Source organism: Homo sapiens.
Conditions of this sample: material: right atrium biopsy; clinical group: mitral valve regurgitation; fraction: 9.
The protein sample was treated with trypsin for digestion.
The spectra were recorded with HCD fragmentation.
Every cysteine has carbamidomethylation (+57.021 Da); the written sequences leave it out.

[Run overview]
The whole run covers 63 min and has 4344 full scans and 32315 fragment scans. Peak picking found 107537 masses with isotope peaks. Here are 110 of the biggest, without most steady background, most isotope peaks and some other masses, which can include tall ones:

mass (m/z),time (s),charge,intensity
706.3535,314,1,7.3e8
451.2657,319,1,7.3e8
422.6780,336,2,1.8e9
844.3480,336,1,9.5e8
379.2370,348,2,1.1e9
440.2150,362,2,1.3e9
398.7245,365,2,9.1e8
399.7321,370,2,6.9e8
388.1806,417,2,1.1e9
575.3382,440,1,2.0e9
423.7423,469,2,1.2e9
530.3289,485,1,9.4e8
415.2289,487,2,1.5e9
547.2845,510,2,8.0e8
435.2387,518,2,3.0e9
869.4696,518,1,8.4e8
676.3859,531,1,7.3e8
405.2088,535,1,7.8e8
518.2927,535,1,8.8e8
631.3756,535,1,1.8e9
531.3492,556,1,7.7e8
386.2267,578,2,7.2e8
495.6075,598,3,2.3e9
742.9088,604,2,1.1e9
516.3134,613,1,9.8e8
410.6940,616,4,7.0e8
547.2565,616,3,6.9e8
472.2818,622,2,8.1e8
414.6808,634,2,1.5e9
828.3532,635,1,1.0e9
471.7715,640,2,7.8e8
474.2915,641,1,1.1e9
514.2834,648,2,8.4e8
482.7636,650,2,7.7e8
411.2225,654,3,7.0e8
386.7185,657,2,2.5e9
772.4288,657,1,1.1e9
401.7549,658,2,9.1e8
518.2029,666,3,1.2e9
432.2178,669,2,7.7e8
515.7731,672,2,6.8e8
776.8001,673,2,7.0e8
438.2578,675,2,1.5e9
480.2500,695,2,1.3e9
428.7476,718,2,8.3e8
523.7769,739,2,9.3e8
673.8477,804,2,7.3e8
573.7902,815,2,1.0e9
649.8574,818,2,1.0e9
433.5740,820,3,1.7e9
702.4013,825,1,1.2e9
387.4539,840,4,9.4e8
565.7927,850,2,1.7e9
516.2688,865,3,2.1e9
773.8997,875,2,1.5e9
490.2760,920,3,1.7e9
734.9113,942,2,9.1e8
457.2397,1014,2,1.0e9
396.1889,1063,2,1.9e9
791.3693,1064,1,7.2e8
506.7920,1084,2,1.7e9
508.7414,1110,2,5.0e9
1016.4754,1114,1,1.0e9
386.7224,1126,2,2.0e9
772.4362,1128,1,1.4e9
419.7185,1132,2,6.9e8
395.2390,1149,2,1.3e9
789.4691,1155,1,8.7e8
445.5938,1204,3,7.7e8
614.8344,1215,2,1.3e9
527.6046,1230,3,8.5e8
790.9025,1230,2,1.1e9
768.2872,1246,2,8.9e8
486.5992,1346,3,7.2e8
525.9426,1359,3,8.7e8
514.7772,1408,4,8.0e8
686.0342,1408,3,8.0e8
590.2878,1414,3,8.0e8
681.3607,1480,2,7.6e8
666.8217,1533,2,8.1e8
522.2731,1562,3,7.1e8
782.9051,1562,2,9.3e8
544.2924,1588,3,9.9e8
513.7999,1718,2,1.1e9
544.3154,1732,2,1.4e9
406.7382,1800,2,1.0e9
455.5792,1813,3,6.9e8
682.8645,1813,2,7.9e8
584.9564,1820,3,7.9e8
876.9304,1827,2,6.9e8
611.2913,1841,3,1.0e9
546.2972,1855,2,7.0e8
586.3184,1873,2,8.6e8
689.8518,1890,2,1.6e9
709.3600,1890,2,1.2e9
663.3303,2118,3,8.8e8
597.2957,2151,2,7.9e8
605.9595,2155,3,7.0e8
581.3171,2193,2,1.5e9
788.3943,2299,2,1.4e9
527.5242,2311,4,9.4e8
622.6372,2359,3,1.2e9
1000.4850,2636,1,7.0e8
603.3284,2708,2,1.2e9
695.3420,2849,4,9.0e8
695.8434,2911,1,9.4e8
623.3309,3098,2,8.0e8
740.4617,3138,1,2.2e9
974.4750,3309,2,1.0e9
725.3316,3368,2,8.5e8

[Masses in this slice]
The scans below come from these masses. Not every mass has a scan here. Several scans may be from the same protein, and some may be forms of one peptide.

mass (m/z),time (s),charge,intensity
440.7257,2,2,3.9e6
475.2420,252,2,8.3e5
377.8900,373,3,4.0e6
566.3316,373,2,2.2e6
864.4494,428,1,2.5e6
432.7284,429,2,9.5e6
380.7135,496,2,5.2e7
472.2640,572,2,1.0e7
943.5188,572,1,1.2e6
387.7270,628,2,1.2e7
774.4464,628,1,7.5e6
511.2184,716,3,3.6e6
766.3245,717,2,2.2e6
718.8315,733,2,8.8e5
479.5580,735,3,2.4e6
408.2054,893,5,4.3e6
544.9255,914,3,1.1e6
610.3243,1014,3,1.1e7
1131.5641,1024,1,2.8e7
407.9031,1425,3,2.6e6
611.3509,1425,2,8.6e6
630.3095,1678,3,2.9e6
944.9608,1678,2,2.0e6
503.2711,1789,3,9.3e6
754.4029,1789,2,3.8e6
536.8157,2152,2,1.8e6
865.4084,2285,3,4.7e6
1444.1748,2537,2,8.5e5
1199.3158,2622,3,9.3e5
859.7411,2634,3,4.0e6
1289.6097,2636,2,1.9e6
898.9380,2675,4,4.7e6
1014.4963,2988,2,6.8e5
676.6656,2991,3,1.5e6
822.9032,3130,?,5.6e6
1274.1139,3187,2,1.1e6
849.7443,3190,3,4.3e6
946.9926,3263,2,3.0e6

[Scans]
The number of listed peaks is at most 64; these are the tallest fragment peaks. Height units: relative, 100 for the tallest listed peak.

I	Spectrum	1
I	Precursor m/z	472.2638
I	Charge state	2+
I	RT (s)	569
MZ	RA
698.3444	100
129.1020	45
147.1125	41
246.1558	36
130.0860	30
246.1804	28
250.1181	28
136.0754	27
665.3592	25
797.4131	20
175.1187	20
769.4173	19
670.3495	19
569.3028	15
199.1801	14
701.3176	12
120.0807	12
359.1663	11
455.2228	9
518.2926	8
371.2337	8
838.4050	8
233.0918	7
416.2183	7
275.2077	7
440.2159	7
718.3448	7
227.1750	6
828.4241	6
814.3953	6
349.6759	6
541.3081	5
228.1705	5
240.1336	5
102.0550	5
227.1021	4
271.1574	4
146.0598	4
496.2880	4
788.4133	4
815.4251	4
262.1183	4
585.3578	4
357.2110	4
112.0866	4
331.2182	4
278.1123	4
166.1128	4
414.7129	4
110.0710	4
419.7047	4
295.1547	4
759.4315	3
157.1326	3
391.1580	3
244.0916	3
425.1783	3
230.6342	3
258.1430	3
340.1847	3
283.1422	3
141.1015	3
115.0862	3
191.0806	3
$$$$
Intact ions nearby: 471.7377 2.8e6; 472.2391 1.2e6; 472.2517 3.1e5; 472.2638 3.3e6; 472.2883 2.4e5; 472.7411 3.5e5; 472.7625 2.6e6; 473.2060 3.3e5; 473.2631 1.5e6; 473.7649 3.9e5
Fragment annotation:
147.1125,y1 +K
246.1804,y2 +V
585.3578,y5 +PIE
371.2337,y6^2 +R
359.1663,b3 +SDR
569.3028,b5 +PI
698.3444,b6 +E
349.6759,b6^2
797.4131,b7 +V
129.1020,y1-18
130.0860,y1-17
228.1705,y2-18
357.2110,y3-18
541.3081,a5
670.3495,a6
769.4173,a7
340.1847,internal-PIE
496.2880,internal-RPIE
102.0550,immonium E
112.0866,immonium R-17
Proposed sequence: SDRPIEVK (0.98)
From: Protein phosphatase 1 regulatory subunit 3A (PPP1R3A, Q16821)

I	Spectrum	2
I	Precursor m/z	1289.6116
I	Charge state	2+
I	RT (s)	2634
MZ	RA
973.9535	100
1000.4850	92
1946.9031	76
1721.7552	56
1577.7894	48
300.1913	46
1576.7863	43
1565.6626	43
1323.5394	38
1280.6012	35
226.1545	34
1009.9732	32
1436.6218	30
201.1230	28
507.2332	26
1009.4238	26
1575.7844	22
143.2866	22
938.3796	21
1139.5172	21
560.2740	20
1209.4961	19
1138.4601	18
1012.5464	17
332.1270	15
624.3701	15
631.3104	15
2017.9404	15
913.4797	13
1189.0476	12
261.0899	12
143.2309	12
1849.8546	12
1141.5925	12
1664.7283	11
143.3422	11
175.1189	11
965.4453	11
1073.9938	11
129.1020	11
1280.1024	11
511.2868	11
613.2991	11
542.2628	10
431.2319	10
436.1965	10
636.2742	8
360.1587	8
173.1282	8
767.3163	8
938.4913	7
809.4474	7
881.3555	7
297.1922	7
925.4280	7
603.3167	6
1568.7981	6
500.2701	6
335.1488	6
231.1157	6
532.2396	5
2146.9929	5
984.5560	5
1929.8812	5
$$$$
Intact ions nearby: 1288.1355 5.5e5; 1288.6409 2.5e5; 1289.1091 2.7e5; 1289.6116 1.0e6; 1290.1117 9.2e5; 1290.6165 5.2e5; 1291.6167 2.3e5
Fragment annotation:
175.1189,y1 +R
335.1488,y2 +C
436.1965,y3 +T
507.2332,y4 +A
636.2742,y5 +E
767.3163,y6 +M
881.3555,y7 +N
938.3796,y8 +G
1009.4238,y9 +A
1138.4601,y10 +E
1209.4961,y11 +A
1323.5394,y12 +N
1436.6218,y13 +I
1565.6626,y14 +E
1664.7283,y15 +V
1721.7552,y16 +G
1849.8546,y17 +K
925.4280,y17^2
1946.9031,y18 +P
973.9535,y18^2
2017.9404,y19 +A
2146.9929,y20 +E
1073.9938,y20^2
1139.5172,y21^2 +M
1189.0476,y22^2 +V
201.1230,b2 +SL
300.1913,b3 +V
431.2319,b4 +M
560.2740,b5 +E
631.3104,b6 +A
913.4797,b9 +PKG
1012.5464,b10 +V
1141.5925,b11 +E
1568.7981,b15
1929.8812,y18-17
965.4453,y18-17^2
542.2628,b5-18
613.2991,b6-18
173.1282,a2
603.3167,a6
984.5560,a10
1280.1024,prec-18^2
1280.6012,prec-17^2
226.1545,internal-PK
231.1157,internal-VM
261.0899,internal-ME
297.1922,internal-APK
332.1270,internal-MEA
360.1587,internal-VME
511.2868,internal-PKGVE
624.3701,internal-PKGVEI
Proposed sequence: SLVMEAPKGVEINAEAGNMEATCR picked at isotope +1 (0.99)
From: Isoform 2 of Delta-sarcoglycan (SGCD, Q92629-2) (or a close relative)

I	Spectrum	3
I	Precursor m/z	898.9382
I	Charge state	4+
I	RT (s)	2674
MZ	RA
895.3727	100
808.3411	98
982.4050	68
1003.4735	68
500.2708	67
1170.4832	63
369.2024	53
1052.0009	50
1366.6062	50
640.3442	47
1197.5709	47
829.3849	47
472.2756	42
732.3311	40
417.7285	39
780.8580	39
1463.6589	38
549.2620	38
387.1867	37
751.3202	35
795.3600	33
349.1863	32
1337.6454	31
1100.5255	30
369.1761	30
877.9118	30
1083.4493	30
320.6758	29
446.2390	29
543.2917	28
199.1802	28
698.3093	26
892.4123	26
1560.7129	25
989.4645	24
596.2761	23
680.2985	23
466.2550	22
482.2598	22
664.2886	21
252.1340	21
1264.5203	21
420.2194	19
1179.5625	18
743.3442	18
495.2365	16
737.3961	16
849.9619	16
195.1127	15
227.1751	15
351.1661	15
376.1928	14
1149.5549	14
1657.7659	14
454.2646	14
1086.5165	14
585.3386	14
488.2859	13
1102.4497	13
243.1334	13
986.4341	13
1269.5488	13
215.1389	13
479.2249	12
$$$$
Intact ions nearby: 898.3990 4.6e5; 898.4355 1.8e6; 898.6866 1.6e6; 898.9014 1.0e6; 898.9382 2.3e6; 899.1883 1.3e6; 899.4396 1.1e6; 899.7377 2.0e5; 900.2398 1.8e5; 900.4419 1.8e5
Fragment annotation: nothing assigned
Proposed sequence: unassigned

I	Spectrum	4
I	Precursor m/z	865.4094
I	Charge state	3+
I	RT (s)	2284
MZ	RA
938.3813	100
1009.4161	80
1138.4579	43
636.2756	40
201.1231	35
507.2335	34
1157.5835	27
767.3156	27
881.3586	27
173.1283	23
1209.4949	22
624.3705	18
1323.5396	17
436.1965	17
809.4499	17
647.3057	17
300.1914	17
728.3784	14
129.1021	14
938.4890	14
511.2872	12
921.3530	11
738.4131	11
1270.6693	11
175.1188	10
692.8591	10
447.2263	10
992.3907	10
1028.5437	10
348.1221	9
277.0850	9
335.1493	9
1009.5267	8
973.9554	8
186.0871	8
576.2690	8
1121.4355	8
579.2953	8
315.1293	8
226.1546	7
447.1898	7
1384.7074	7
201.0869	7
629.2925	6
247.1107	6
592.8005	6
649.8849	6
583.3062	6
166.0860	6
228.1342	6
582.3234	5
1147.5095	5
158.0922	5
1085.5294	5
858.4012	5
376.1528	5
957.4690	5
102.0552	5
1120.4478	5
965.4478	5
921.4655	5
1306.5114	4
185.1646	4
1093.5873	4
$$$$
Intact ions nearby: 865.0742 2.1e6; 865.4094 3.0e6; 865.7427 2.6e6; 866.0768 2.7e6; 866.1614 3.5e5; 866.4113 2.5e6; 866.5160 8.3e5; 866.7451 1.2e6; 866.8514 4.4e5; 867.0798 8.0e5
Fragment annotation:
175.1188,y1 +R
335.1493,y2 +C
436.1965,y3 +T
507.2335,y4 +A
636.2756,y5 +E
767.3156,y6 +M
881.3586,y7 +N
938.3813,y8 +G
1009.4161,y9 +A
1138.4579,y10 +E
1209.4949,y11 +A
1323.5396,y12 +N
973.9554,y18^2
1147.5095,y21^2 +M[+15.9949]EA
201.1231,b2 +SL
300.1914,b3 +V
447.2263,b4 +M[+15.9949]
576.2690,b5 +E
647.3057,b6 +A
1028.5437,b10
1157.5835,b11 +E
579.2953,b11^2
1270.6693,b12 +I
1384.7074,b13 +N
692.8591,b13^2
728.3784,b14^2 +A
158.0922,y1-17
921.3530,y8-17
992.3907,y9-17
1120.4478,y10-18
1121.4355,y10-17
1306.5114,y12-17
965.4478,y18-17^2
583.3062,b6-64
629.2925,b6-18
1093.5873,b11-64
173.1283,a2
186.0871,internal-NA
201.0869,internal-EA
226.1546,internal-PK
228.1342,internal-IN
247.1107,internal-VM[+15.9949]
277.0850,internal-M[+15.9949]E
315.1293,internal-NAE
348.1221,internal-M[+15.9949]EA
376.1528,internal-VM[+15.9949]E
447.1898,internal-VM[+15.9949]EA
511.2872,internal-PKGVE
624.3705,internal-PKGVEI
102.0552,immonium E
Proposed sequence: SLVM[+15.9949]EAPKGVEINAEAGNMEATCR picked at isotope +1 (0.99)
From: Isoform 2 of Delta-sarcoglycan (SGCD, Q92629-2) (or a close relative)

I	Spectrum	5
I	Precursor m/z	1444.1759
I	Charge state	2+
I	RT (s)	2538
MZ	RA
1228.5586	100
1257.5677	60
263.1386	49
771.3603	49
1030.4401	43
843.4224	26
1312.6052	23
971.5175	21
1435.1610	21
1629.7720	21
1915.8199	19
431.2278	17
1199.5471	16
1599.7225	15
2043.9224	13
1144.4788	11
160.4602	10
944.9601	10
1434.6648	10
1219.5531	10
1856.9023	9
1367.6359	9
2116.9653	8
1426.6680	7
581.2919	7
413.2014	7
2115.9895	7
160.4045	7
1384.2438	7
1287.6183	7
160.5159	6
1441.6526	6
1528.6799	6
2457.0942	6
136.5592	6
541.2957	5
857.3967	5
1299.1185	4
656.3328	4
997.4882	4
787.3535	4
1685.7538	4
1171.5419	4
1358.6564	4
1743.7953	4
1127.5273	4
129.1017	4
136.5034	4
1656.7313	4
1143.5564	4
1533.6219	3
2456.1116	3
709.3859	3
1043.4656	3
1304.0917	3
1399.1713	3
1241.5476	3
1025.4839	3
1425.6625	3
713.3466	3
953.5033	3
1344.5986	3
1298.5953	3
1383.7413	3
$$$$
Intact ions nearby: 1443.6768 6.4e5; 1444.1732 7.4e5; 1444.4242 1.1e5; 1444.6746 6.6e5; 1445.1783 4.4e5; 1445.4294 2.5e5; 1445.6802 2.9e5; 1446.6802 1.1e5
Fragment annotation:
263.1386,y2 +PF
431.2278,y4 +PA
843.4224,y8
971.5175,y9 +K
1143.5564,y11 +GD
1287.6183,y13 +GS
1358.6564,y14 +A
1629.7720,y17 +PSS
1856.9023,y19 +NL
2115.9895,y22 +GSD
1344.5986,y27^2
656.3328,b6
771.3603,b7 +N[+0.9840]
1030.4401,b10 +GSD
1144.4788,b11 +N
1257.5677,b12 +L
1441.6526,b14 +PS
1528.6799,b15 +S
1599.7225,b16 +A
1656.7313,b17 +G
1915.8199,b20 +SGD
2043.9224,b21 +K
1127.5273,b23^2 +PL
2456.1116,b25 +SD
1228.5586,b25^2
1312.6052,b27^2 +PA
953.5033,y9-18
1219.5531,b25-18^2
1304.0917,b27-17^2
1434.6648,prec-18^2
1435.1610,prec-17^2
413.2014,internal-PLSD
581.2919,internal-PLSDPA
Proposed sequence: VVGDREN[+0.9840]GSDNLPSSAGSGDKPLSDPAPF picked at isotope +1 (0.90)
From: Tumor protein D54 (TPD52L2, O43399)

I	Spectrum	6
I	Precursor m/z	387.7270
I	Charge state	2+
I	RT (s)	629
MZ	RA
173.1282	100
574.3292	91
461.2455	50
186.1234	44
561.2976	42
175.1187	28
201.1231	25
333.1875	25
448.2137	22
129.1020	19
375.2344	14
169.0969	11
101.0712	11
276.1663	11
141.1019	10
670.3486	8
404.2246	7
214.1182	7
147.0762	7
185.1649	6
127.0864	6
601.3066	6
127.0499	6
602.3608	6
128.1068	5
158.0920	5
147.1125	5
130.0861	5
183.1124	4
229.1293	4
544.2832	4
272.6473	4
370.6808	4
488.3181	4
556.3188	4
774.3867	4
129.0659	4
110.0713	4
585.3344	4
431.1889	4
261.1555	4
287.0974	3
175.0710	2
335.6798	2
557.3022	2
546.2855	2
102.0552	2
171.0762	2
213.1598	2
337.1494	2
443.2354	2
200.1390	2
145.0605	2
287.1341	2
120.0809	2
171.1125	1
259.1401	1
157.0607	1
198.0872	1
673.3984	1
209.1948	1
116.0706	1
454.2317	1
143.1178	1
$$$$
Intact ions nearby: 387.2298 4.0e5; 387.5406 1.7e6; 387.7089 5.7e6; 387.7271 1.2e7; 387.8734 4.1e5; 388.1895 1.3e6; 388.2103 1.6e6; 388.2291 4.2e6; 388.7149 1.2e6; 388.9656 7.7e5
Fragment annotation:
175.1187,y1 +R
404.2246,y4 +SAA
461.2455,y5 +G
574.3292,y6 +I
673.3984,y7 +V
201.1231,b2 +TV
158.0920,y1-17
229.1293,y2-17
443.2354,y5-18
556.3188,y6-18
557.3022,y6-17
183.1124,b2-18
173.1282,a2
127.0499,internal-GS-18
143.1178,internal-IG-28
145.0605,internal-GS
171.1125,internal-IG
185.1649,internal-VI-28
213.1598,internal-VI
287.1341,internal-GSAA
Proposed sequence: TVIGSAAR (0.98)
From: Pleckstrin homology-like domain family B member 1 (PHLDB1, Q86UU1)

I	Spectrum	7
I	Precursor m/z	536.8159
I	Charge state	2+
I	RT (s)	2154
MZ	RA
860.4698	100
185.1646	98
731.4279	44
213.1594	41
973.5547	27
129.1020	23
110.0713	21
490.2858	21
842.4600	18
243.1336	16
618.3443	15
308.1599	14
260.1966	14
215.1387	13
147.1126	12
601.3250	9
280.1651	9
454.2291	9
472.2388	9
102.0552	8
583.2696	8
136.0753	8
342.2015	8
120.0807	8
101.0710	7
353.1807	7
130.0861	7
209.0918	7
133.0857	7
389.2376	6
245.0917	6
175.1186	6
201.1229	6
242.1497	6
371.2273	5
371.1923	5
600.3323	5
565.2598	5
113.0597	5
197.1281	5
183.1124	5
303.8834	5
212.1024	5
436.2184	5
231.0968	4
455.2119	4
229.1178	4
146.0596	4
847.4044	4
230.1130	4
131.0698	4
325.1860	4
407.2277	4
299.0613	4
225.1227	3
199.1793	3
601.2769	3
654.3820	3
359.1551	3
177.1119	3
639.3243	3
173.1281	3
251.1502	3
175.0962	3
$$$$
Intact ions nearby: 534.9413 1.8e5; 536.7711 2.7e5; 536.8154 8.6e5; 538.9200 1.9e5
Fragment annotation:
147.1126,y1 +K
260.1966,y2 +L
389.2376,y3 +E
490.2858,y4 +T
618.3443,y5 +Q
731.4279,y6 +L
860.4698,y7 +E
973.5547,y8 +L
213.1594,b2 +VL
342.2015,b3 +E
129.1020,y1-18
130.0861,y1-17
371.2273,y3-18
600.3323,y5-18
842.4600,y7-18
185.1646,a2
212.1024,internal-QT-18
215.1387,internal-LE-28
225.1227,internal-LE-18
230.1130,internal-QT
231.0968,internal-TE
242.1497,internal-LQ
243.1336,internal-LE
353.1807,internal-ELQ-18
359.1551,internal-QTE
371.1923,internal-ELQ
472.2388,internal-ELQT
101.0710,immonium Q
102.0552,immonium E
Proposed sequence: VLELQTELK (0.99)
From: Protein bicaudal D homolog 2 (BICD2, Q8TD16)

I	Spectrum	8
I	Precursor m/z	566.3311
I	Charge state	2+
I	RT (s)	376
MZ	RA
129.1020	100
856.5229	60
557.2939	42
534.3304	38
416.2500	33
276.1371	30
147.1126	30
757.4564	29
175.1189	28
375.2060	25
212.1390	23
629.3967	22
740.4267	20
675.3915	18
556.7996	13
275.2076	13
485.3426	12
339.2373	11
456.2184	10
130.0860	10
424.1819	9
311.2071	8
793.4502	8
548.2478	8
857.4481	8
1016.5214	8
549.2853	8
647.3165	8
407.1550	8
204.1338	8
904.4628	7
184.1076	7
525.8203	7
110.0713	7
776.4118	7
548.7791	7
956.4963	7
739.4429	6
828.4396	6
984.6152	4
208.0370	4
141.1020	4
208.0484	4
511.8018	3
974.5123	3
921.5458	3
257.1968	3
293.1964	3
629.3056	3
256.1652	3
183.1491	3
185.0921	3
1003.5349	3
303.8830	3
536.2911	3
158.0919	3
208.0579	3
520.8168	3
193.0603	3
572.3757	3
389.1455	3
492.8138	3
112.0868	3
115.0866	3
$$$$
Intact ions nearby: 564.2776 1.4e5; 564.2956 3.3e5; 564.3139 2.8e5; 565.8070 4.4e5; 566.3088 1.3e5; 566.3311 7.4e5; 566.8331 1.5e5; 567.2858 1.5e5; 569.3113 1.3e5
Fragment annotation:
147.1126,y1 +K
275.2076,y2 +K
485.3426,y4 +PL
572.3757,y5 +S
629.3967,y6 +G
757.4564,y7 +Q
856.5229,y8 +V
984.6152,y9 +K
492.8138,y9^2
276.1371,b2 +M[+15.9949]K
375.2060,b3 +V
647.3165,b6 +QGS
857.4481,b8 +PL
129.1020,y1-18
130.0860,y1-17
257.1968,y2-18
739.4429,y7-18
740.4267,y7-17
212.1390,b2-64
311.2071,b3-64
629.3056,b6-18
793.4502,b8-64
921.5458,b9-64
534.3304,prec-64^2
339.2373,internal-PLK
Proposed sequence: M[+15.9949]KVQGSPLKK (0.99)
From: A-kinase anchor protein 12 (AKAP12, Q02952)

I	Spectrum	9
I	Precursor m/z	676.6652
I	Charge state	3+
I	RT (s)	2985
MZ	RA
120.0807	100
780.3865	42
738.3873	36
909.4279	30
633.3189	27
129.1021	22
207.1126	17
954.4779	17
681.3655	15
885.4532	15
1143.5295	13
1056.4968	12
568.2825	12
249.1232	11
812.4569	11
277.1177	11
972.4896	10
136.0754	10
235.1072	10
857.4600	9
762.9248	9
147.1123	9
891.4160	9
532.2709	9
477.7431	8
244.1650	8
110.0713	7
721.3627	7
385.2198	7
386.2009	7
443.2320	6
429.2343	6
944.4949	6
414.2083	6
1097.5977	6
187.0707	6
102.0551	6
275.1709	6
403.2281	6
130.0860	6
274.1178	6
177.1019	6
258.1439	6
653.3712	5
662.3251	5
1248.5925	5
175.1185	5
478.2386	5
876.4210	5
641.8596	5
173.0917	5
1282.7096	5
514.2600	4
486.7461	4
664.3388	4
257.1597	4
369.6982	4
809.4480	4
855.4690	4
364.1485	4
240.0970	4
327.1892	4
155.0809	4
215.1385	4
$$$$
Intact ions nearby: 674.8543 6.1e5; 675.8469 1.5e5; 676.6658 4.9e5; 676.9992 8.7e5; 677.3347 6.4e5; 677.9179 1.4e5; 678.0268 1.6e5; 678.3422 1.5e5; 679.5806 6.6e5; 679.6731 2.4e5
Fragment annotation:
147.1123,y1 +K
275.1709,y2 +Q
403.2281,y3 +Q
532.2709,y4 +E
633.3189,y5 +T
780.3865,y6 +F
909.4279,y7 +E
1056.4968,y8 +F
1143.5295,y9 +S
414.2083,b3 +QRE
568.2825,b5 +PG
681.3655,b6 +L
738.3873,b7 +G
369.6982,b7^2
885.4532,b8 +F
443.2320,b8^2
972.4896,b9 +S
486.7461,b9^2
1248.5925,b11 +FE
129.1021,y1-18
130.0860,y1-17
257.1597,y2-18
258.1439,y2-17
385.2198,y3-18
386.2009,y3-17
514.2600,y4-18
891.4160,y7-18
664.3388,b6-17
721.3627,b7-17
954.4779,b9-18
477.7431,b9-18^2
478.2386,b9-17^2
653.3712,a6
857.4600,a8
944.4949,a9
155.0809,internal-PG
207.1126,internal-FS-28
235.1072,internal-FS
249.1232,internal-FT
277.1177,internal-FE
364.1485,internal-SFE
102.0551,immonium E
120.0807,immonium F
Proposed sequence: QREPGLGFSFEFTEQQK (0.99)
From: Medium-chain specific acyl-CoA dehydrogenase, mitochondrial (ACADM, P11310)

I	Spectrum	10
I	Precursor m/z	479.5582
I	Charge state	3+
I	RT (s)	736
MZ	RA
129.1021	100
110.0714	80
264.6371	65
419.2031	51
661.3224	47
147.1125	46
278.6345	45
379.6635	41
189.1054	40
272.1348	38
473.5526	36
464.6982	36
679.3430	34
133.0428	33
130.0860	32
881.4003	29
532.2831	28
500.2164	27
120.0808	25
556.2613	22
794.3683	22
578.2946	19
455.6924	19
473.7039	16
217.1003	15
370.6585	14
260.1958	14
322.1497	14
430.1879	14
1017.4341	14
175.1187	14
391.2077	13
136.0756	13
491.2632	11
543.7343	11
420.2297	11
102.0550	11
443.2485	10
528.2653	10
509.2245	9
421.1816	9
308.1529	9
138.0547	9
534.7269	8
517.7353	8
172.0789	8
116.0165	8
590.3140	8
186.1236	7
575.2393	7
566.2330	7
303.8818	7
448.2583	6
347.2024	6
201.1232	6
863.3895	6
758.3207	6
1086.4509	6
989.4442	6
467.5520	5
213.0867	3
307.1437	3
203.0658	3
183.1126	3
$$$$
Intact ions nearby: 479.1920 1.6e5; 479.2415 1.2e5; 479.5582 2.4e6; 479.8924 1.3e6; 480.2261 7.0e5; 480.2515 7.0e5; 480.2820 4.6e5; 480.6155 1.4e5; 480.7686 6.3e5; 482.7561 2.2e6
Fragment annotation:
147.1125,y1 +K
260.1958,y2 +L
420.2297,y3 +C
491.2632,y4 +A
578.2946,y5 +S
679.3430,y6 +T
794.3683,y7 +D
881.4003,y8 +S
272.1348,b2 +RD
419.2031,b3 +F
556.2613,b4 +H
278.6345,b4^2
322.1497,b5^2 +S
758.3207,b6 +D
379.6635,b6^2
430.1879,b7^2 +T
473.7039,b8^2 +S
1017.4341,b9 +A
509.2245,b9^2
129.1021,y1-18
130.0860,y1-17
863.3895,y8-18
370.6585,b6-18^2
421.1816,b7-18^2
464.6982,b8-18^2
500.2164,b9-18^2
391.2077,a3
528.2653,a4
989.4442,a9
473.5526,prec-18^3
203.0658,internal-SD
110.0714,immonium H
120.0808,immonium F
133.0428,immonium C(cam)
Proposed sequence: RDFHSDTSACLK (0.99)
From: Protein phosphatase 1 regulatory subunit 3A (PPP1R3A, Q16821)

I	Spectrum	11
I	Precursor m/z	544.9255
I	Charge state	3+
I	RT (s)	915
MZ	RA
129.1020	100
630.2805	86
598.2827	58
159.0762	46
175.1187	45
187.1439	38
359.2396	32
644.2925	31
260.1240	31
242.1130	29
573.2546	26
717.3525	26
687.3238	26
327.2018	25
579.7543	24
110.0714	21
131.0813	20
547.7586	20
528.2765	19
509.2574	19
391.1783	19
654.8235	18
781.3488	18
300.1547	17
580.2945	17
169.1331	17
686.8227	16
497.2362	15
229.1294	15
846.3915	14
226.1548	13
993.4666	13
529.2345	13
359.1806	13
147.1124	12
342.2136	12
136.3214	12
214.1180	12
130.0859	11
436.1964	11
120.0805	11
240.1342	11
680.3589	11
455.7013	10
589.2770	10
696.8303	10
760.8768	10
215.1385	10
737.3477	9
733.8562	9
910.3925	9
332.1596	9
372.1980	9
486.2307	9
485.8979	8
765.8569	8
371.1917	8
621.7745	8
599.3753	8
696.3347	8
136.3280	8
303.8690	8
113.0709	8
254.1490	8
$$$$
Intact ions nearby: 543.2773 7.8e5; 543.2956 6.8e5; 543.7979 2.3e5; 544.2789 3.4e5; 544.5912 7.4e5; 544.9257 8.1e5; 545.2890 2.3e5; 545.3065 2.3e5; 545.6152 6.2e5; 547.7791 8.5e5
Fragment annotation: nothing assigned
Proposed sequence: no peptide assigned

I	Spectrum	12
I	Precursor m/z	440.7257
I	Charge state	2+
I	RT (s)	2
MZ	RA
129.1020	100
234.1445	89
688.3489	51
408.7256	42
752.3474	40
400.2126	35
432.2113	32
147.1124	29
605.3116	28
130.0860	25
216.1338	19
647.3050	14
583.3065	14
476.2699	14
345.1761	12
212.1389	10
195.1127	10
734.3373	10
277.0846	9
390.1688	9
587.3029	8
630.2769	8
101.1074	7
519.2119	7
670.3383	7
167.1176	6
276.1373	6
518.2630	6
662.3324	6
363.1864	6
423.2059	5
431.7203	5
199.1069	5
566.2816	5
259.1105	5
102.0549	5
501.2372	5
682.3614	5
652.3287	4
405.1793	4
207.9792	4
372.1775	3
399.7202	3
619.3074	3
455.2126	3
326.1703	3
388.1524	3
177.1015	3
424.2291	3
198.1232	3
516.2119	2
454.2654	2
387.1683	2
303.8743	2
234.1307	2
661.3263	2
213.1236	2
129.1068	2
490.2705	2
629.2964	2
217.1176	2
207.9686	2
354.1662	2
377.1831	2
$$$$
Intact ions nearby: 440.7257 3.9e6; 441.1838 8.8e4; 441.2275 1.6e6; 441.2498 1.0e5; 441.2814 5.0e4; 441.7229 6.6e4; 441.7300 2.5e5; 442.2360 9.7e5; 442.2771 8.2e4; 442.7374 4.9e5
Fragment annotation:
147.1124,y1 +K
234.1445,y2 +S
363.1864,y3 +E
476.2699,y4 +L
605.3116,y5 +E
752.3474,y6 +M[+15.9949]
276.1373,b2 +KM[+15.9949]
405.1793,b3 +E
518.2630,b4 +L
647.3050,b5 +E
734.3373,b6 +S
129.1020,y1-18
130.0860,y1-17
216.1338,y2-18
217.1176,y2-17
345.1761,y3-18
587.3029,y5-18
688.3489,y6-64
212.1389,b2-64
259.1105,b2-17
387.1683,b3-18
388.1524,b3-17
454.2654,b4-64
501.2372,b4-17
583.3065,b5-64
629.2964,b5-18
630.2769,b5-17
670.3383,b6-64
101.1074,a1
377.1831,a3
490.2705,a4
619.3074,a5
408.7256,prec-64^2
431.7203,prec-18^2
432.2113,prec-17^2
277.0846,internal-M[+15.9949]E
354.1662,internal-ELE-18
372.1775,internal-ELE
390.1688,internal-M[+15.9949]EL
519.2119,internal-M[+15.9949]ELE
102.0549,immonium E
Proposed sequence: KM[+15.9949]ELESK (0.99)
From: Ryanodine receptor 2 (RYR2, Q92736)

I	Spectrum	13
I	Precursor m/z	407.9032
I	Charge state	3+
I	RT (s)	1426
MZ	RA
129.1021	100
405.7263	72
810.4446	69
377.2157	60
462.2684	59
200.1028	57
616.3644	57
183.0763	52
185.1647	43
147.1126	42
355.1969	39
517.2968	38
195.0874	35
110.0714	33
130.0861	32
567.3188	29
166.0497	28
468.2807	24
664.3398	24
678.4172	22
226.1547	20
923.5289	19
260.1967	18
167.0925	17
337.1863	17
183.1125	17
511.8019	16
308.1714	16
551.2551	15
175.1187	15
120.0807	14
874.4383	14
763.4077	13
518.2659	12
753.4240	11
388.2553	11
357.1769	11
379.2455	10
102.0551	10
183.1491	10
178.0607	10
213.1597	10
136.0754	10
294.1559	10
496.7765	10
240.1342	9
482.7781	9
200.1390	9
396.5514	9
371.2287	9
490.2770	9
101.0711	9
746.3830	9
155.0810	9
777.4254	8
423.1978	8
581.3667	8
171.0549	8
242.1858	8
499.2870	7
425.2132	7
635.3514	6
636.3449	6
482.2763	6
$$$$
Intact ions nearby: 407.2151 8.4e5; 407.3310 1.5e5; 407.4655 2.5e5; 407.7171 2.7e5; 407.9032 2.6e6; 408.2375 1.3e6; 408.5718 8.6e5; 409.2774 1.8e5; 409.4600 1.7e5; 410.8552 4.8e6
Fragment annotation:
147.1126,y1 +K
260.1967,y2 +L
388.2553,y3 +Q
517.2968,y4 +E
616.3644,y5 +V
753.4240,y6 +H
377.2157,y6^2
810.4446,y7 +G
405.7263,y7^2
923.5289,y8 +L
462.2684,y8^2
511.8019,y9^2 +V
200.1028,b2 +AQ
129.1021,y1-18
130.0861,y1-17
242.1858,y2-18
371.2287,y3-17
499.2870,y4-18
567.3188,y10-17^2
183.0763,b2-17
167.0925,internal-GH-28
185.1647,internal-VL-28
195.0874,internal-GH
213.1597,internal-VL
294.1559,internal-GHV
308.1714,internal-LGH
357.1769,internal-VEQ
423.1978,internal-GHVE
101.0711,immonium Q
102.0551,immonium E
110.0714,immonium H
Proposed sequence: AQVLGHVEQLK (0.99)
From: Pleckstrin homology-like domain family B member 1 (PHLDB1, Q86UU1)

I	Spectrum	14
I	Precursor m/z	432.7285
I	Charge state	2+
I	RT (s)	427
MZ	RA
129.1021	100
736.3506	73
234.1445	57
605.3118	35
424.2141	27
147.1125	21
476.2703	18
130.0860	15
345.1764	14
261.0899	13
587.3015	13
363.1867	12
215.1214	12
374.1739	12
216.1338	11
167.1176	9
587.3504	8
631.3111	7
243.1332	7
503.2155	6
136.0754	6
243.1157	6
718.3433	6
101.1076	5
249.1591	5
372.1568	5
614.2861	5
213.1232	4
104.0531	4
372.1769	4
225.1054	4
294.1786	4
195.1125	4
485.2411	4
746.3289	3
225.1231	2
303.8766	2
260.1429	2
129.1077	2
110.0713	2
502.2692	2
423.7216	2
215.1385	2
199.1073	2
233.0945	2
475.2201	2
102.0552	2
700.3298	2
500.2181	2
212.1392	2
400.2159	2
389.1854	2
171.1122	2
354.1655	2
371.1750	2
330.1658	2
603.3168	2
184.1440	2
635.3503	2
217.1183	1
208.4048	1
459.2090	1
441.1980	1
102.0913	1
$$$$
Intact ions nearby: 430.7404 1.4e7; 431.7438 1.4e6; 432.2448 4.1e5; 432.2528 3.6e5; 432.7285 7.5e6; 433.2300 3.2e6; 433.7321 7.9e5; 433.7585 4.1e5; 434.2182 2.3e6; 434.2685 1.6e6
Compared with scan 12, this peptide measures about 15.99 Da lighter. Recurring here: scan 12's y1, y2, y3, y4 and y5. Shifted by that mass: that scan's b2 to 260.1429, b3 to 389.1854, b4 to 502.2692, b5 to 631.3111, b6 to 718.3433.
Fragment annotation:
147.1125,y1 +K
234.1445,y2 +S
363.1867,y3 +E
476.2703,y4 +L
605.3118,y5 +E
736.3506,y6 +M
260.1429,b2 +KM
389.1854,b3 +E
502.2692,b4 +L
631.3111,b5 +E
718.3433,b6 +S
129.1021,y1-18
130.0860,y1-17
216.1338,y2-18
217.1183,y2-17
345.1764,y3-18
587.3015,y5-18
243.1157,b2-17
371.1750,b3-18
372.1568,b3-17
485.2411,b4-17
614.2861,b5-17
700.3298,b6-18
101.1076,a1
603.3168,a5
423.7216,prec-18^2
424.2141,prec-17^2
215.1385,internal-EL-28
225.1231,internal-EL-18
233.0945,internal-ME-28
243.1332,internal-EL
261.0899,internal-ME
330.1658,internal-LES
354.1655,internal-ELE-18
372.1769,internal-ELE
374.1739,internal-MEL
459.2090,internal-ELES
503.2155,internal-MELE
102.0552,immonium E
104.0531,immonium M
Proposed sequence: KMELESK (0.99)
From: Ryanodine receptor 2 (RYR2, Q92736)

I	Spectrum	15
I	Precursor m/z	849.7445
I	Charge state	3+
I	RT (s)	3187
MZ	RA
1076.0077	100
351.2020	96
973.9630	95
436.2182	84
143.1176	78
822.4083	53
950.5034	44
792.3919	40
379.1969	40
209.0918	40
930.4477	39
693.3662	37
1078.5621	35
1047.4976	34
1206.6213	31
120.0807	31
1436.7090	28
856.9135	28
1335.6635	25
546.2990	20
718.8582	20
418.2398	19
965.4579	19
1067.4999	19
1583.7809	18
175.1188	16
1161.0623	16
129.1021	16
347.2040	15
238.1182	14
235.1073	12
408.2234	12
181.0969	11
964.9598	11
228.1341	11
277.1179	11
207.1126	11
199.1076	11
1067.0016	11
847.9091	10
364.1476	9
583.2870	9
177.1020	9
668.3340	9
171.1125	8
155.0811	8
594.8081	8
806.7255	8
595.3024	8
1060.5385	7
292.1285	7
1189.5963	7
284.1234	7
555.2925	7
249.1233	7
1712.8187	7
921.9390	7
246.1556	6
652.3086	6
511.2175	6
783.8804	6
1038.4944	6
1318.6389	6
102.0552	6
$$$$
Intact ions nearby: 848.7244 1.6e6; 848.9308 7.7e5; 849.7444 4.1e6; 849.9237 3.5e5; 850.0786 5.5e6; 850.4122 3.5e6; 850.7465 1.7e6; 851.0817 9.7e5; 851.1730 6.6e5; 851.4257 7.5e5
Fragment annotation:
175.1188,y1 +R
246.1556,y2 +A
347.2040,y3 +T
418.2398,y4 +A
546.2990,y5 +Q
693.3662,y6 +F
822.4083,y7 +E
950.5034,y8 +K
1078.5621,y9 +Q
1206.6213,y10 +Q
1335.6635,y11 +E
668.3340,y11^2
1436.7090,y12 +T
718.8582,y12^2
1583.7809,y13 +F
792.3919,y13^2
1712.8187,y14 +E
856.9135,y14^2
930.4477,y15^2 +F
973.9630,y16^2 +S
1047.4976,y17^2 +F
1076.0077,y18^2 +G
1161.0623,y20^2 +GL
806.7255,y21^3 +P
284.1234,b3 +EPG
1189.5963,y10-17
594.8081,y10-18^2
595.3024,y10-17^2
1318.6389,y11-17
783.8804,y13-17^2
847.9091,y14-18^2
921.9390,y15-17^2
964.9598,y16-18^2
965.4579,y16-17^2
1038.4944,y17-18^2
1067.0016,y18-18^2
1067.4999,y18-17^2
209.0918,b2-18
379.1969,b4-18
436.2182,b5-18
583.2870,b6-18
102.0552,a1
199.1076,a2
143.1176,internal-GL-28
155.0811,internal-PG
171.1125,internal-GL
207.1126,internal-FS-28
228.1341,internal-GLG
235.1073,internal-FS
249.1233,internal-FT
277.1179,internal-FE
292.1285,internal-GFS
364.1476,internal-SFE
511.2175,internal-FSFE
120.0807,immonium F
Proposed sequence: EPGLGFSFEFTEQQKEFQATAR (0.99)
From: Medium-chain specific acyl-CoA dehydrogenase, mitochondrial (ACADM, P11310)

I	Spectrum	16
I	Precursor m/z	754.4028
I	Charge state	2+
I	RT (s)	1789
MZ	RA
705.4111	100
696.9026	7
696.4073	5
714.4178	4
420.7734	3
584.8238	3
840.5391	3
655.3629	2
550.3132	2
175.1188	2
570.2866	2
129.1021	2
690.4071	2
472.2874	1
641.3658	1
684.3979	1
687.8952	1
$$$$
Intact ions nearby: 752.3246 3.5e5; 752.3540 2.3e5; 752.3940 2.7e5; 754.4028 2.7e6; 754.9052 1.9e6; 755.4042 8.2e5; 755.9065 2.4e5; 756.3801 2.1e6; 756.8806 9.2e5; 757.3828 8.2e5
Fragment annotation:
175.1188,y1 +R
472.2874,y4 +PVT
840.5391,y7 +LRV
420.7734,y7^2
550.3132,y10^2 +SGD
584.8238,y11-98^2
641.3658,y12-98^2
570.2866,b6-98
705.4111,prec-98^2
Proposed sequence: KLS[+79.9663]SGDLRVPVTR (0.90); alternatively KLSS[+79.9663]GDLRVPVTR (0.05)
From: Pleckstrin homology-like domain family B member 1 (PHLDB1, Q86UU1)

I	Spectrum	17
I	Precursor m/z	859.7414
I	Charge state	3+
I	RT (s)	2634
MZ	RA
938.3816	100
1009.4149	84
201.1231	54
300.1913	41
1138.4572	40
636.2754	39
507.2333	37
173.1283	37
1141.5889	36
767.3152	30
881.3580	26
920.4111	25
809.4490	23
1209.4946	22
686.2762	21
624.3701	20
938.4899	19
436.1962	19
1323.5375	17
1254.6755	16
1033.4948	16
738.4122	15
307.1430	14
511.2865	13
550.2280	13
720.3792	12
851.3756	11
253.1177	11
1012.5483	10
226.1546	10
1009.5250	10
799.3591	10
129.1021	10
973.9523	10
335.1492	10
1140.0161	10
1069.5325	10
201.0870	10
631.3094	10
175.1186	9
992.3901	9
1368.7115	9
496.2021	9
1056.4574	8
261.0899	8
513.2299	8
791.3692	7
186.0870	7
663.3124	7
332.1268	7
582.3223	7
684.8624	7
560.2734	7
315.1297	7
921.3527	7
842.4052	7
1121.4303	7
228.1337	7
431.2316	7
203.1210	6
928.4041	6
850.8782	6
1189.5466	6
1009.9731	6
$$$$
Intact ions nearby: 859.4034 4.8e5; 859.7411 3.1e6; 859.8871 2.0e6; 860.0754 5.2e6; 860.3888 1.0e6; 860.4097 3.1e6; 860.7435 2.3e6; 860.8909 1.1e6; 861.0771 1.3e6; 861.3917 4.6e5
Fragment annotation:
175.1186,y1 +R
335.1492,y2 +C
436.1962,y3 +T
507.2333,y4 +A
636.2754,y5 +E
767.3152,y6 +M
881.3580,y7 +N
938.3816,y8 +G
1009.4149,y9 +A
1138.4572,y10 +E
1209.4946,y11 +A
1323.5375,y12 +N
973.9523,y18^2
201.1231,b2 +SL
300.1913,b3 +V
431.2316,b4 +M
560.2734,b5 +E
631.3094,b6 +A
1012.5483,b10
1141.5889,b11 +E
1254.6755,b12 +I
1368.7115,b13 +N
684.8624,b13^2
720.3792,b14^2 +A
921.3527,y8-17
992.3901,y9-17
496.2021,y9-18^2
1121.4303,y10-17
173.1283,a2
186.0870,internal-NA
201.0870,internal-EA
226.1546,internal-PK
228.1337,internal-IN
261.0899,internal-ME
315.1297,internal-NAE
332.1268,internal-MEA
511.2865,internal-PKGVE
624.3701,internal-PKGVEI
Proposed sequence: SLVMEAPKGVEINAEAGNMEATCR (0.99)
From: Isoform 2 of Delta-sarcoglycan (SGCD, Q92629-2) (or a close relative)

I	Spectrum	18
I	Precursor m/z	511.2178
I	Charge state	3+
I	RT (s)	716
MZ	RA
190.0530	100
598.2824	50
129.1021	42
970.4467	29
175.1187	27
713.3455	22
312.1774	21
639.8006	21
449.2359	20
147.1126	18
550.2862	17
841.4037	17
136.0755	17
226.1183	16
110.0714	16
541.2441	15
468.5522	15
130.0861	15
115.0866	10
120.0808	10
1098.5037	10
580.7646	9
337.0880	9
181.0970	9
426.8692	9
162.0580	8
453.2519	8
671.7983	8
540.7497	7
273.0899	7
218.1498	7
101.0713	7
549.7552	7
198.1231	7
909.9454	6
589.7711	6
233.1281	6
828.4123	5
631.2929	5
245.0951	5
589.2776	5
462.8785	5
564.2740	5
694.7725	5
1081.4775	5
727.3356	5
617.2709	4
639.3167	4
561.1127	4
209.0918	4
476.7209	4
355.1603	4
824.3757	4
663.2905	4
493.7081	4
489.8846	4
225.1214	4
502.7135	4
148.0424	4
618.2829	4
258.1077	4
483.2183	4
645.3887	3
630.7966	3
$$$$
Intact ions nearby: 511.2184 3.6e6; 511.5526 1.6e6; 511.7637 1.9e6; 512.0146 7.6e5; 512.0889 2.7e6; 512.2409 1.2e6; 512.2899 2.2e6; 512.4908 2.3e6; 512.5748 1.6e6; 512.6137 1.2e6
Fragment annotation:
175.1187,y1 +R
312.1774,y2 +H
449.2359,y3 +H
225.1214,y3^2
550.2862,y4 +T
713.3455,y5 +Y
841.4037,y6 +Q
970.4467,y7 +E
1098.5037,y8 +Q
549.7552,y8^2
598.2824,y9^2 +P
671.7983,y10^2 +M[+15.9949]
190.0530,b1 +[+42.0106]-M[+15.9949]
337.0880,b2 +M[+15.9949]
824.3757,y6-17
476.7209,y7-18^2
1081.4775,y8-17
540.7497,y8-18^2
541.2441,y8-17^2
589.2776,y9-18^2
589.7711,y9-17^2
639.8006,y10-64^2
663.2905,y10-17^2
273.0899,b2-64
162.0580,a1
489.8846,prec-64^3
198.1231,internal-PQ-28
226.1183,internal-PQ
245.0951,internal-M[+15.9949]P
258.1077,internal-QE
355.1603,internal-PQE
483.2183,internal-PQEQ
101.0713,immonium Q
110.0714,immonium H
136.0755,immonium Y
Proposed sequence: [+42.0106]-M[+15.9949]M[+15.9949]PQEQYTHHR (0.99)
From: Isoform 2 of Delta-sarcoglycan (SGCD, Q92629-2) (or a close relative)

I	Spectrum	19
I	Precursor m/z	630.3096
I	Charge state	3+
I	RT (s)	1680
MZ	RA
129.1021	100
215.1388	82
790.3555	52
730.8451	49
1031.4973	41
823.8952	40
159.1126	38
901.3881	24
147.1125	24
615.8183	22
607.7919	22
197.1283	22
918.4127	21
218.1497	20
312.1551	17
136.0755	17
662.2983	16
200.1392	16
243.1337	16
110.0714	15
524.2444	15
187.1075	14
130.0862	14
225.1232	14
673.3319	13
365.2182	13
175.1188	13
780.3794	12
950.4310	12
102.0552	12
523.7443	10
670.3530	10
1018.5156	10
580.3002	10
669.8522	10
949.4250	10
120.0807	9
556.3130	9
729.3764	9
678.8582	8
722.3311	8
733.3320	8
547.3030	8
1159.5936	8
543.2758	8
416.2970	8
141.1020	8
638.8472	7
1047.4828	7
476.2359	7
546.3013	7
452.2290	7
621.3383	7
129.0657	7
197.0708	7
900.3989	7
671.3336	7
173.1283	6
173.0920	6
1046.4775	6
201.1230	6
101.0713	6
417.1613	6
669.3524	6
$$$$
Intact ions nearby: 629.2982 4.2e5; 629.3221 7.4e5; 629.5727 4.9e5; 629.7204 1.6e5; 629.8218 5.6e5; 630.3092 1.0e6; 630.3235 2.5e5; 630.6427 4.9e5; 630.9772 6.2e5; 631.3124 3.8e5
Fragment annotation:
147.1125,y1 +K
218.1497,y2 +A
476.2359,y4 +EE
662.2983,y6 +GE
733.3320,y7 +A
790.3555,y8 +G
918.4127,y9 +Q
1031.4973,y10 +L
1159.5936,y11 +K
580.3002,y11^2
615.8183,y12^2 +A
673.3319,y13^2 +D
730.8451,y14^2 +D
780.3794,y15^2 +V
823.8952,y16^2 +S
243.1337,b2 +EL
129.1021,y1-18
130.0862,y1-17
200.1392,y2-18
201.1230,y2-17
900.3989,y9-18
901.3881,y9-17
722.3311,y14-17^2
225.1232,b2-18
312.1551,b3-18
102.0552,a1
215.1388,a2
129.0657,internal-GA
159.1126,internal-SV-28
187.1075,internal-SV
417.1613,internal-SVDD
101.0713,immonium Q
Proposed sequence: ELSVDDAKLQGAGEEEAK (0.99)
From: Ryanodine receptor 2 (RYR2, Q92736)

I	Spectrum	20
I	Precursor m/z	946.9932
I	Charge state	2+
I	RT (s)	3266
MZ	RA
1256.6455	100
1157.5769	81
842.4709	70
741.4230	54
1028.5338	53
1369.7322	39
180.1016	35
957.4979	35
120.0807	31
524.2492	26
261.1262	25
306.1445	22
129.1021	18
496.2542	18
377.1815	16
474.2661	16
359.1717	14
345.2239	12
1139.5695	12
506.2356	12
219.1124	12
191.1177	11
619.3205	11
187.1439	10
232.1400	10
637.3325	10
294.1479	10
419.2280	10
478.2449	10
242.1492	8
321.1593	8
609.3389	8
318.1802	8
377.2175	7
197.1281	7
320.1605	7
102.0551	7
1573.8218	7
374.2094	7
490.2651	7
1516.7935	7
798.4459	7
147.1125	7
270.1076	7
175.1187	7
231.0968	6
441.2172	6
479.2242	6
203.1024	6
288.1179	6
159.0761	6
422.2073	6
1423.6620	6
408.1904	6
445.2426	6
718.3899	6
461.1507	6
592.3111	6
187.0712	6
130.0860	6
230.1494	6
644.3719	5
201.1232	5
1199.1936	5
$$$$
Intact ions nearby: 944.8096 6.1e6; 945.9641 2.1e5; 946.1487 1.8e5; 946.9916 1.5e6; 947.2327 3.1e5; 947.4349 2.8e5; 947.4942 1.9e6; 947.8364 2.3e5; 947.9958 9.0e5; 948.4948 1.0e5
Fragment annotation:
175.1187,y1 +R
232.1400,y2 +G
345.2239,y3 +I
474.2661,y4 +Q[+0.9840]
644.3719,y6 +GI
741.4230,y7 +P
842.4709,y8 +T
957.4979,y9 +D
1028.5338,y10 +A
1157.5769,y11 +E
1256.6455,y12 +V
1369.7322,y13 +I
1516.7935,y14 +F
1573.8218,y15 +G
219.1124,b2 +AF
320.1605,b3 +T
377.1815,b4 +G
524.2492,b5 +F
637.3325,b6 +I
1139.5695,y11-18
359.1717,b4-18
506.2356,b5-18
619.3205,b6-18
718.3899,b7-18
191.1177,a2
496.2542,a5
609.3389,a6
159.0761,internal-TG
187.0712,internal-AD
270.1076,internal-ADT-18
288.1179,internal-ADT
306.1445,internal-FTG
318.1802,internal-GFI
419.2280,internal-TGFI
102.0551,immonium E
120.0807,immonium F
Proposed sequence: AFTGFIVEADTPGIQ[+0.9840]IGR (0.99)
From: Medium-chain specific acyl-CoA dehydrogenase, mitochondrial (ACADM, P11310)

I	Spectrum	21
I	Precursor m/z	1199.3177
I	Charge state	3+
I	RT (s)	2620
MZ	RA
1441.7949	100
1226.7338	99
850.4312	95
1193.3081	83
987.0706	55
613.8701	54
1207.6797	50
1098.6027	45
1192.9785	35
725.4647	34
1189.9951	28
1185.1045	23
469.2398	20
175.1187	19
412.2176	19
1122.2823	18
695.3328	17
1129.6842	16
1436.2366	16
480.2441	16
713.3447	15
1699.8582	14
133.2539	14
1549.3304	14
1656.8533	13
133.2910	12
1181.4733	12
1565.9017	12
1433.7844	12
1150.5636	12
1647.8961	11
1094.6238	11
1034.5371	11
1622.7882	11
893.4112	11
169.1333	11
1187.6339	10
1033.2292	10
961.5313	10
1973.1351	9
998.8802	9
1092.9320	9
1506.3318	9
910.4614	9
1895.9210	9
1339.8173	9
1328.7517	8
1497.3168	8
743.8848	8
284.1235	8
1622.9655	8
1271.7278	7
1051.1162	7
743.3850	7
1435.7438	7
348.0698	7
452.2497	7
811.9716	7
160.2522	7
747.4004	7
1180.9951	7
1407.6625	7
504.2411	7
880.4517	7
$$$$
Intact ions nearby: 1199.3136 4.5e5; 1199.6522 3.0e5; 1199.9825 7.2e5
Fragment annotation:
175.1187,y1 +R
725.4647,y6
1129.6842,y10
1226.7338,y11 +P
613.8701,y11^2
1339.8173,y12 +L
1565.9017,y14 +PE
811.9716,y15^2 +G
1973.1351,y19
987.0706,y19^2
1051.1162,y20^2 +K
1094.6238,y21^2 +S
1207.6797,y23^2 +PE
1271.7278,y24^2 +K
1328.7517,y25^2 +N
1441.7949,y27^2 +PE
1549.3304,y29^2 +SQ
1098.6027,y31^3 +PV
1122.2823,y32^3 +A
713.3447,b7
1407.6625,b13
1622.7882,b15 +SK
1185.1045,b23^2
1435.7438,b28^2
1497.3168,y28-17^2
284.1235,b3-18
480.2441,b5-18
695.3328,b7-18
1192.9785,prec-18^3
1193.3081,prec-17^3
412.2176,internal-PVSQ
469.2398,internal-PENK
1436.2366,b28^2+i
Proposed sequence: ETAPVSQPENKPESKPGPVGPELPPGHIPIQVIR picked at isotope +1 (0.90)
From: BAG family molecular chaperone regulator 3 (BAG3, O95817)

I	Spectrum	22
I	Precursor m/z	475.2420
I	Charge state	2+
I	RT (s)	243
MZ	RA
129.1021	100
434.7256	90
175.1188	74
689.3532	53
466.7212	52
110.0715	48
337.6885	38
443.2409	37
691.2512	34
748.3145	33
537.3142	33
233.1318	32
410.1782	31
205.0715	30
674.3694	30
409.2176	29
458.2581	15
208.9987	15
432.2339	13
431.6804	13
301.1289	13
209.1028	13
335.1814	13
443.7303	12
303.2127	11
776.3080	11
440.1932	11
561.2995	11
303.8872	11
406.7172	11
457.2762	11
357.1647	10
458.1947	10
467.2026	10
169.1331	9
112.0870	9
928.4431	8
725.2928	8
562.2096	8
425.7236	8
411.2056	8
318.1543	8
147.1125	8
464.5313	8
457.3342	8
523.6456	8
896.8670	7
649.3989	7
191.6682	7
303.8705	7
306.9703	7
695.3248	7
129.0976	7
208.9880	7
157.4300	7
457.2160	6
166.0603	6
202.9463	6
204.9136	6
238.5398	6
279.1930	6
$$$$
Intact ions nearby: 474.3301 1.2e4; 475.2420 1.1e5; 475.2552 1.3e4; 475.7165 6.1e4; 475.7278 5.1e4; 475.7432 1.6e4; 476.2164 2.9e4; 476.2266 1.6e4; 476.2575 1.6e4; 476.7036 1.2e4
Fragment annotation: nothing assigned
Proposed sequence: unidentified

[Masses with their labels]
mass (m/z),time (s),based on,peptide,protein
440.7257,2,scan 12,KM[+15.9949]ELESK,RYR2
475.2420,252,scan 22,not assigned,-
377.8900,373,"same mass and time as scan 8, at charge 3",M[+15.9949]KVQGSPLKK,AKAP12
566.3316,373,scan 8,M[+15.9949]KVQGSPLKK,AKAP12
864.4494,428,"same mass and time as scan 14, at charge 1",KMELESK,RYR2
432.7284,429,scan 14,KMELESK,RYR2
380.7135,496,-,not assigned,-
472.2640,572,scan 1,SDRPIEVK,PPP1R3A
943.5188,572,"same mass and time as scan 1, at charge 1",SDRPIEVK,PPP1R3A
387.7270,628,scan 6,TVIGSAAR,PHLDB1
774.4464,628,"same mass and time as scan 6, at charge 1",TVIGSAAR,PHLDB1
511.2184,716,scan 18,[+42.0106]-M[+15.9949]M[+15.9949]PQEQYTHHR,SGCD (or a close relative)
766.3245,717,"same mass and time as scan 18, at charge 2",[+42.0106]-M[+15.9949]M[+15.9949]PQEQYTHHR,SGCD (or a close relative)
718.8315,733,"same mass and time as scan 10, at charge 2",RDFHSDTSACLK,PPP1R3A
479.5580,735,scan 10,RDFHSDTSACLK,PPP1R3A
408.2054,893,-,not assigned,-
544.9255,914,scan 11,not assigned,-
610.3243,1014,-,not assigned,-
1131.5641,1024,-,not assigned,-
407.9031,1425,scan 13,AQVLGHVEQLK,PHLDB1
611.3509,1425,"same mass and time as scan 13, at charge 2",AQVLGHVEQLK,PHLDB1
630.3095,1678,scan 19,ELSVDDAKLQGAGEEEAK,RYR2
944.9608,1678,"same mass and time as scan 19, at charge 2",ELSVDDAKLQGAGEEEAK,RYR2
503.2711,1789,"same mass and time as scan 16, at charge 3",KLS[+79.9663]SGDLRVPVTR (site uncertain),PHLDB1
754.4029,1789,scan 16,KLS[+79.9663]SGDLRVPVTR (site uncertain),PHLDB1
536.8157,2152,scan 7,VLELQTELK,BICD2
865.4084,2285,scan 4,SLVM[+15.9949]EAPKGVEINAEAGNMEATCR picked at isotope +1,SGCD (or a close relative)
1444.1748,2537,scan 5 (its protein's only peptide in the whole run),VVGDREN[+0.9840]GSDNLPSSAGSGDKPLSDPAPF picked at isotope +1,TPD52L2 (rests on one peptide)
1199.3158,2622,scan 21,ETAPVSQPENKPESKPGPVGPELPPGHIPIQVIR picked at isotope +1,BAG3
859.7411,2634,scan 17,SLVMEAPKGVEINAEAGNMEATCR,SGCD (or a close relative)
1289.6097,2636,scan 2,SLVMEAPKGVEINAEAGNMEATCR picked at isotope +1,SGCD (or a close relative)
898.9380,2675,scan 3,not assigned,-
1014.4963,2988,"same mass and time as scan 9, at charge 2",QREPGLGFSFEFTEQQK,ACADM
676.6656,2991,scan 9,QREPGLGFSFEFTEQQK,ACADM
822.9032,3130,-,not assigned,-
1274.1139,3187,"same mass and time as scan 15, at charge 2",EPGLGFSFEFTEQQKEFQATAR,ACADM
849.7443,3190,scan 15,EPGLGFSFEFTEQQKEFQATAR,ACADM
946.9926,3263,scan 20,AFTGFIVEADTPGIQ[+0.9840]IGR,ACADM

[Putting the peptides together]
- Scans 1 and 10: 2 peptides of Protein phosphatase 1 regulatory subunit 3A (PPP1R3A, Q16821). These scans cover residues 487-498 and 762-769 of its 1122 residues.
- Scans 2, 4, 17 and 18: 2 peptides of Isoform 2 of Delta-sarcoglycan (SGCD, Q92629-2). These scans cover residues 1-11 and 199-222 of its 290 residues. Each could also come from a close relative.
- Scans 6, 13 and 16: 3 peptides of Pleckstrin homology-like domain family B member 1 (PHLDB1, Q86UU1). These scans cover residues 64-71, 561-573 and 721-731 of its 1377 residues.
- Scans 9, 15 and 20: 3 peptides of Medium-chain specific acyl-CoA dehydrogenase, mitochondrial (ACADM, P11310). These scans cover residues 30-53 and 218-235 of its 421 residues.
- Scans 12, 14 and 19: 2 peptides of Ryanodine receptor 2 (RYR2, Q92736). These scans cover residues 1867-1884 and 2857-2863 of its 4967 residues.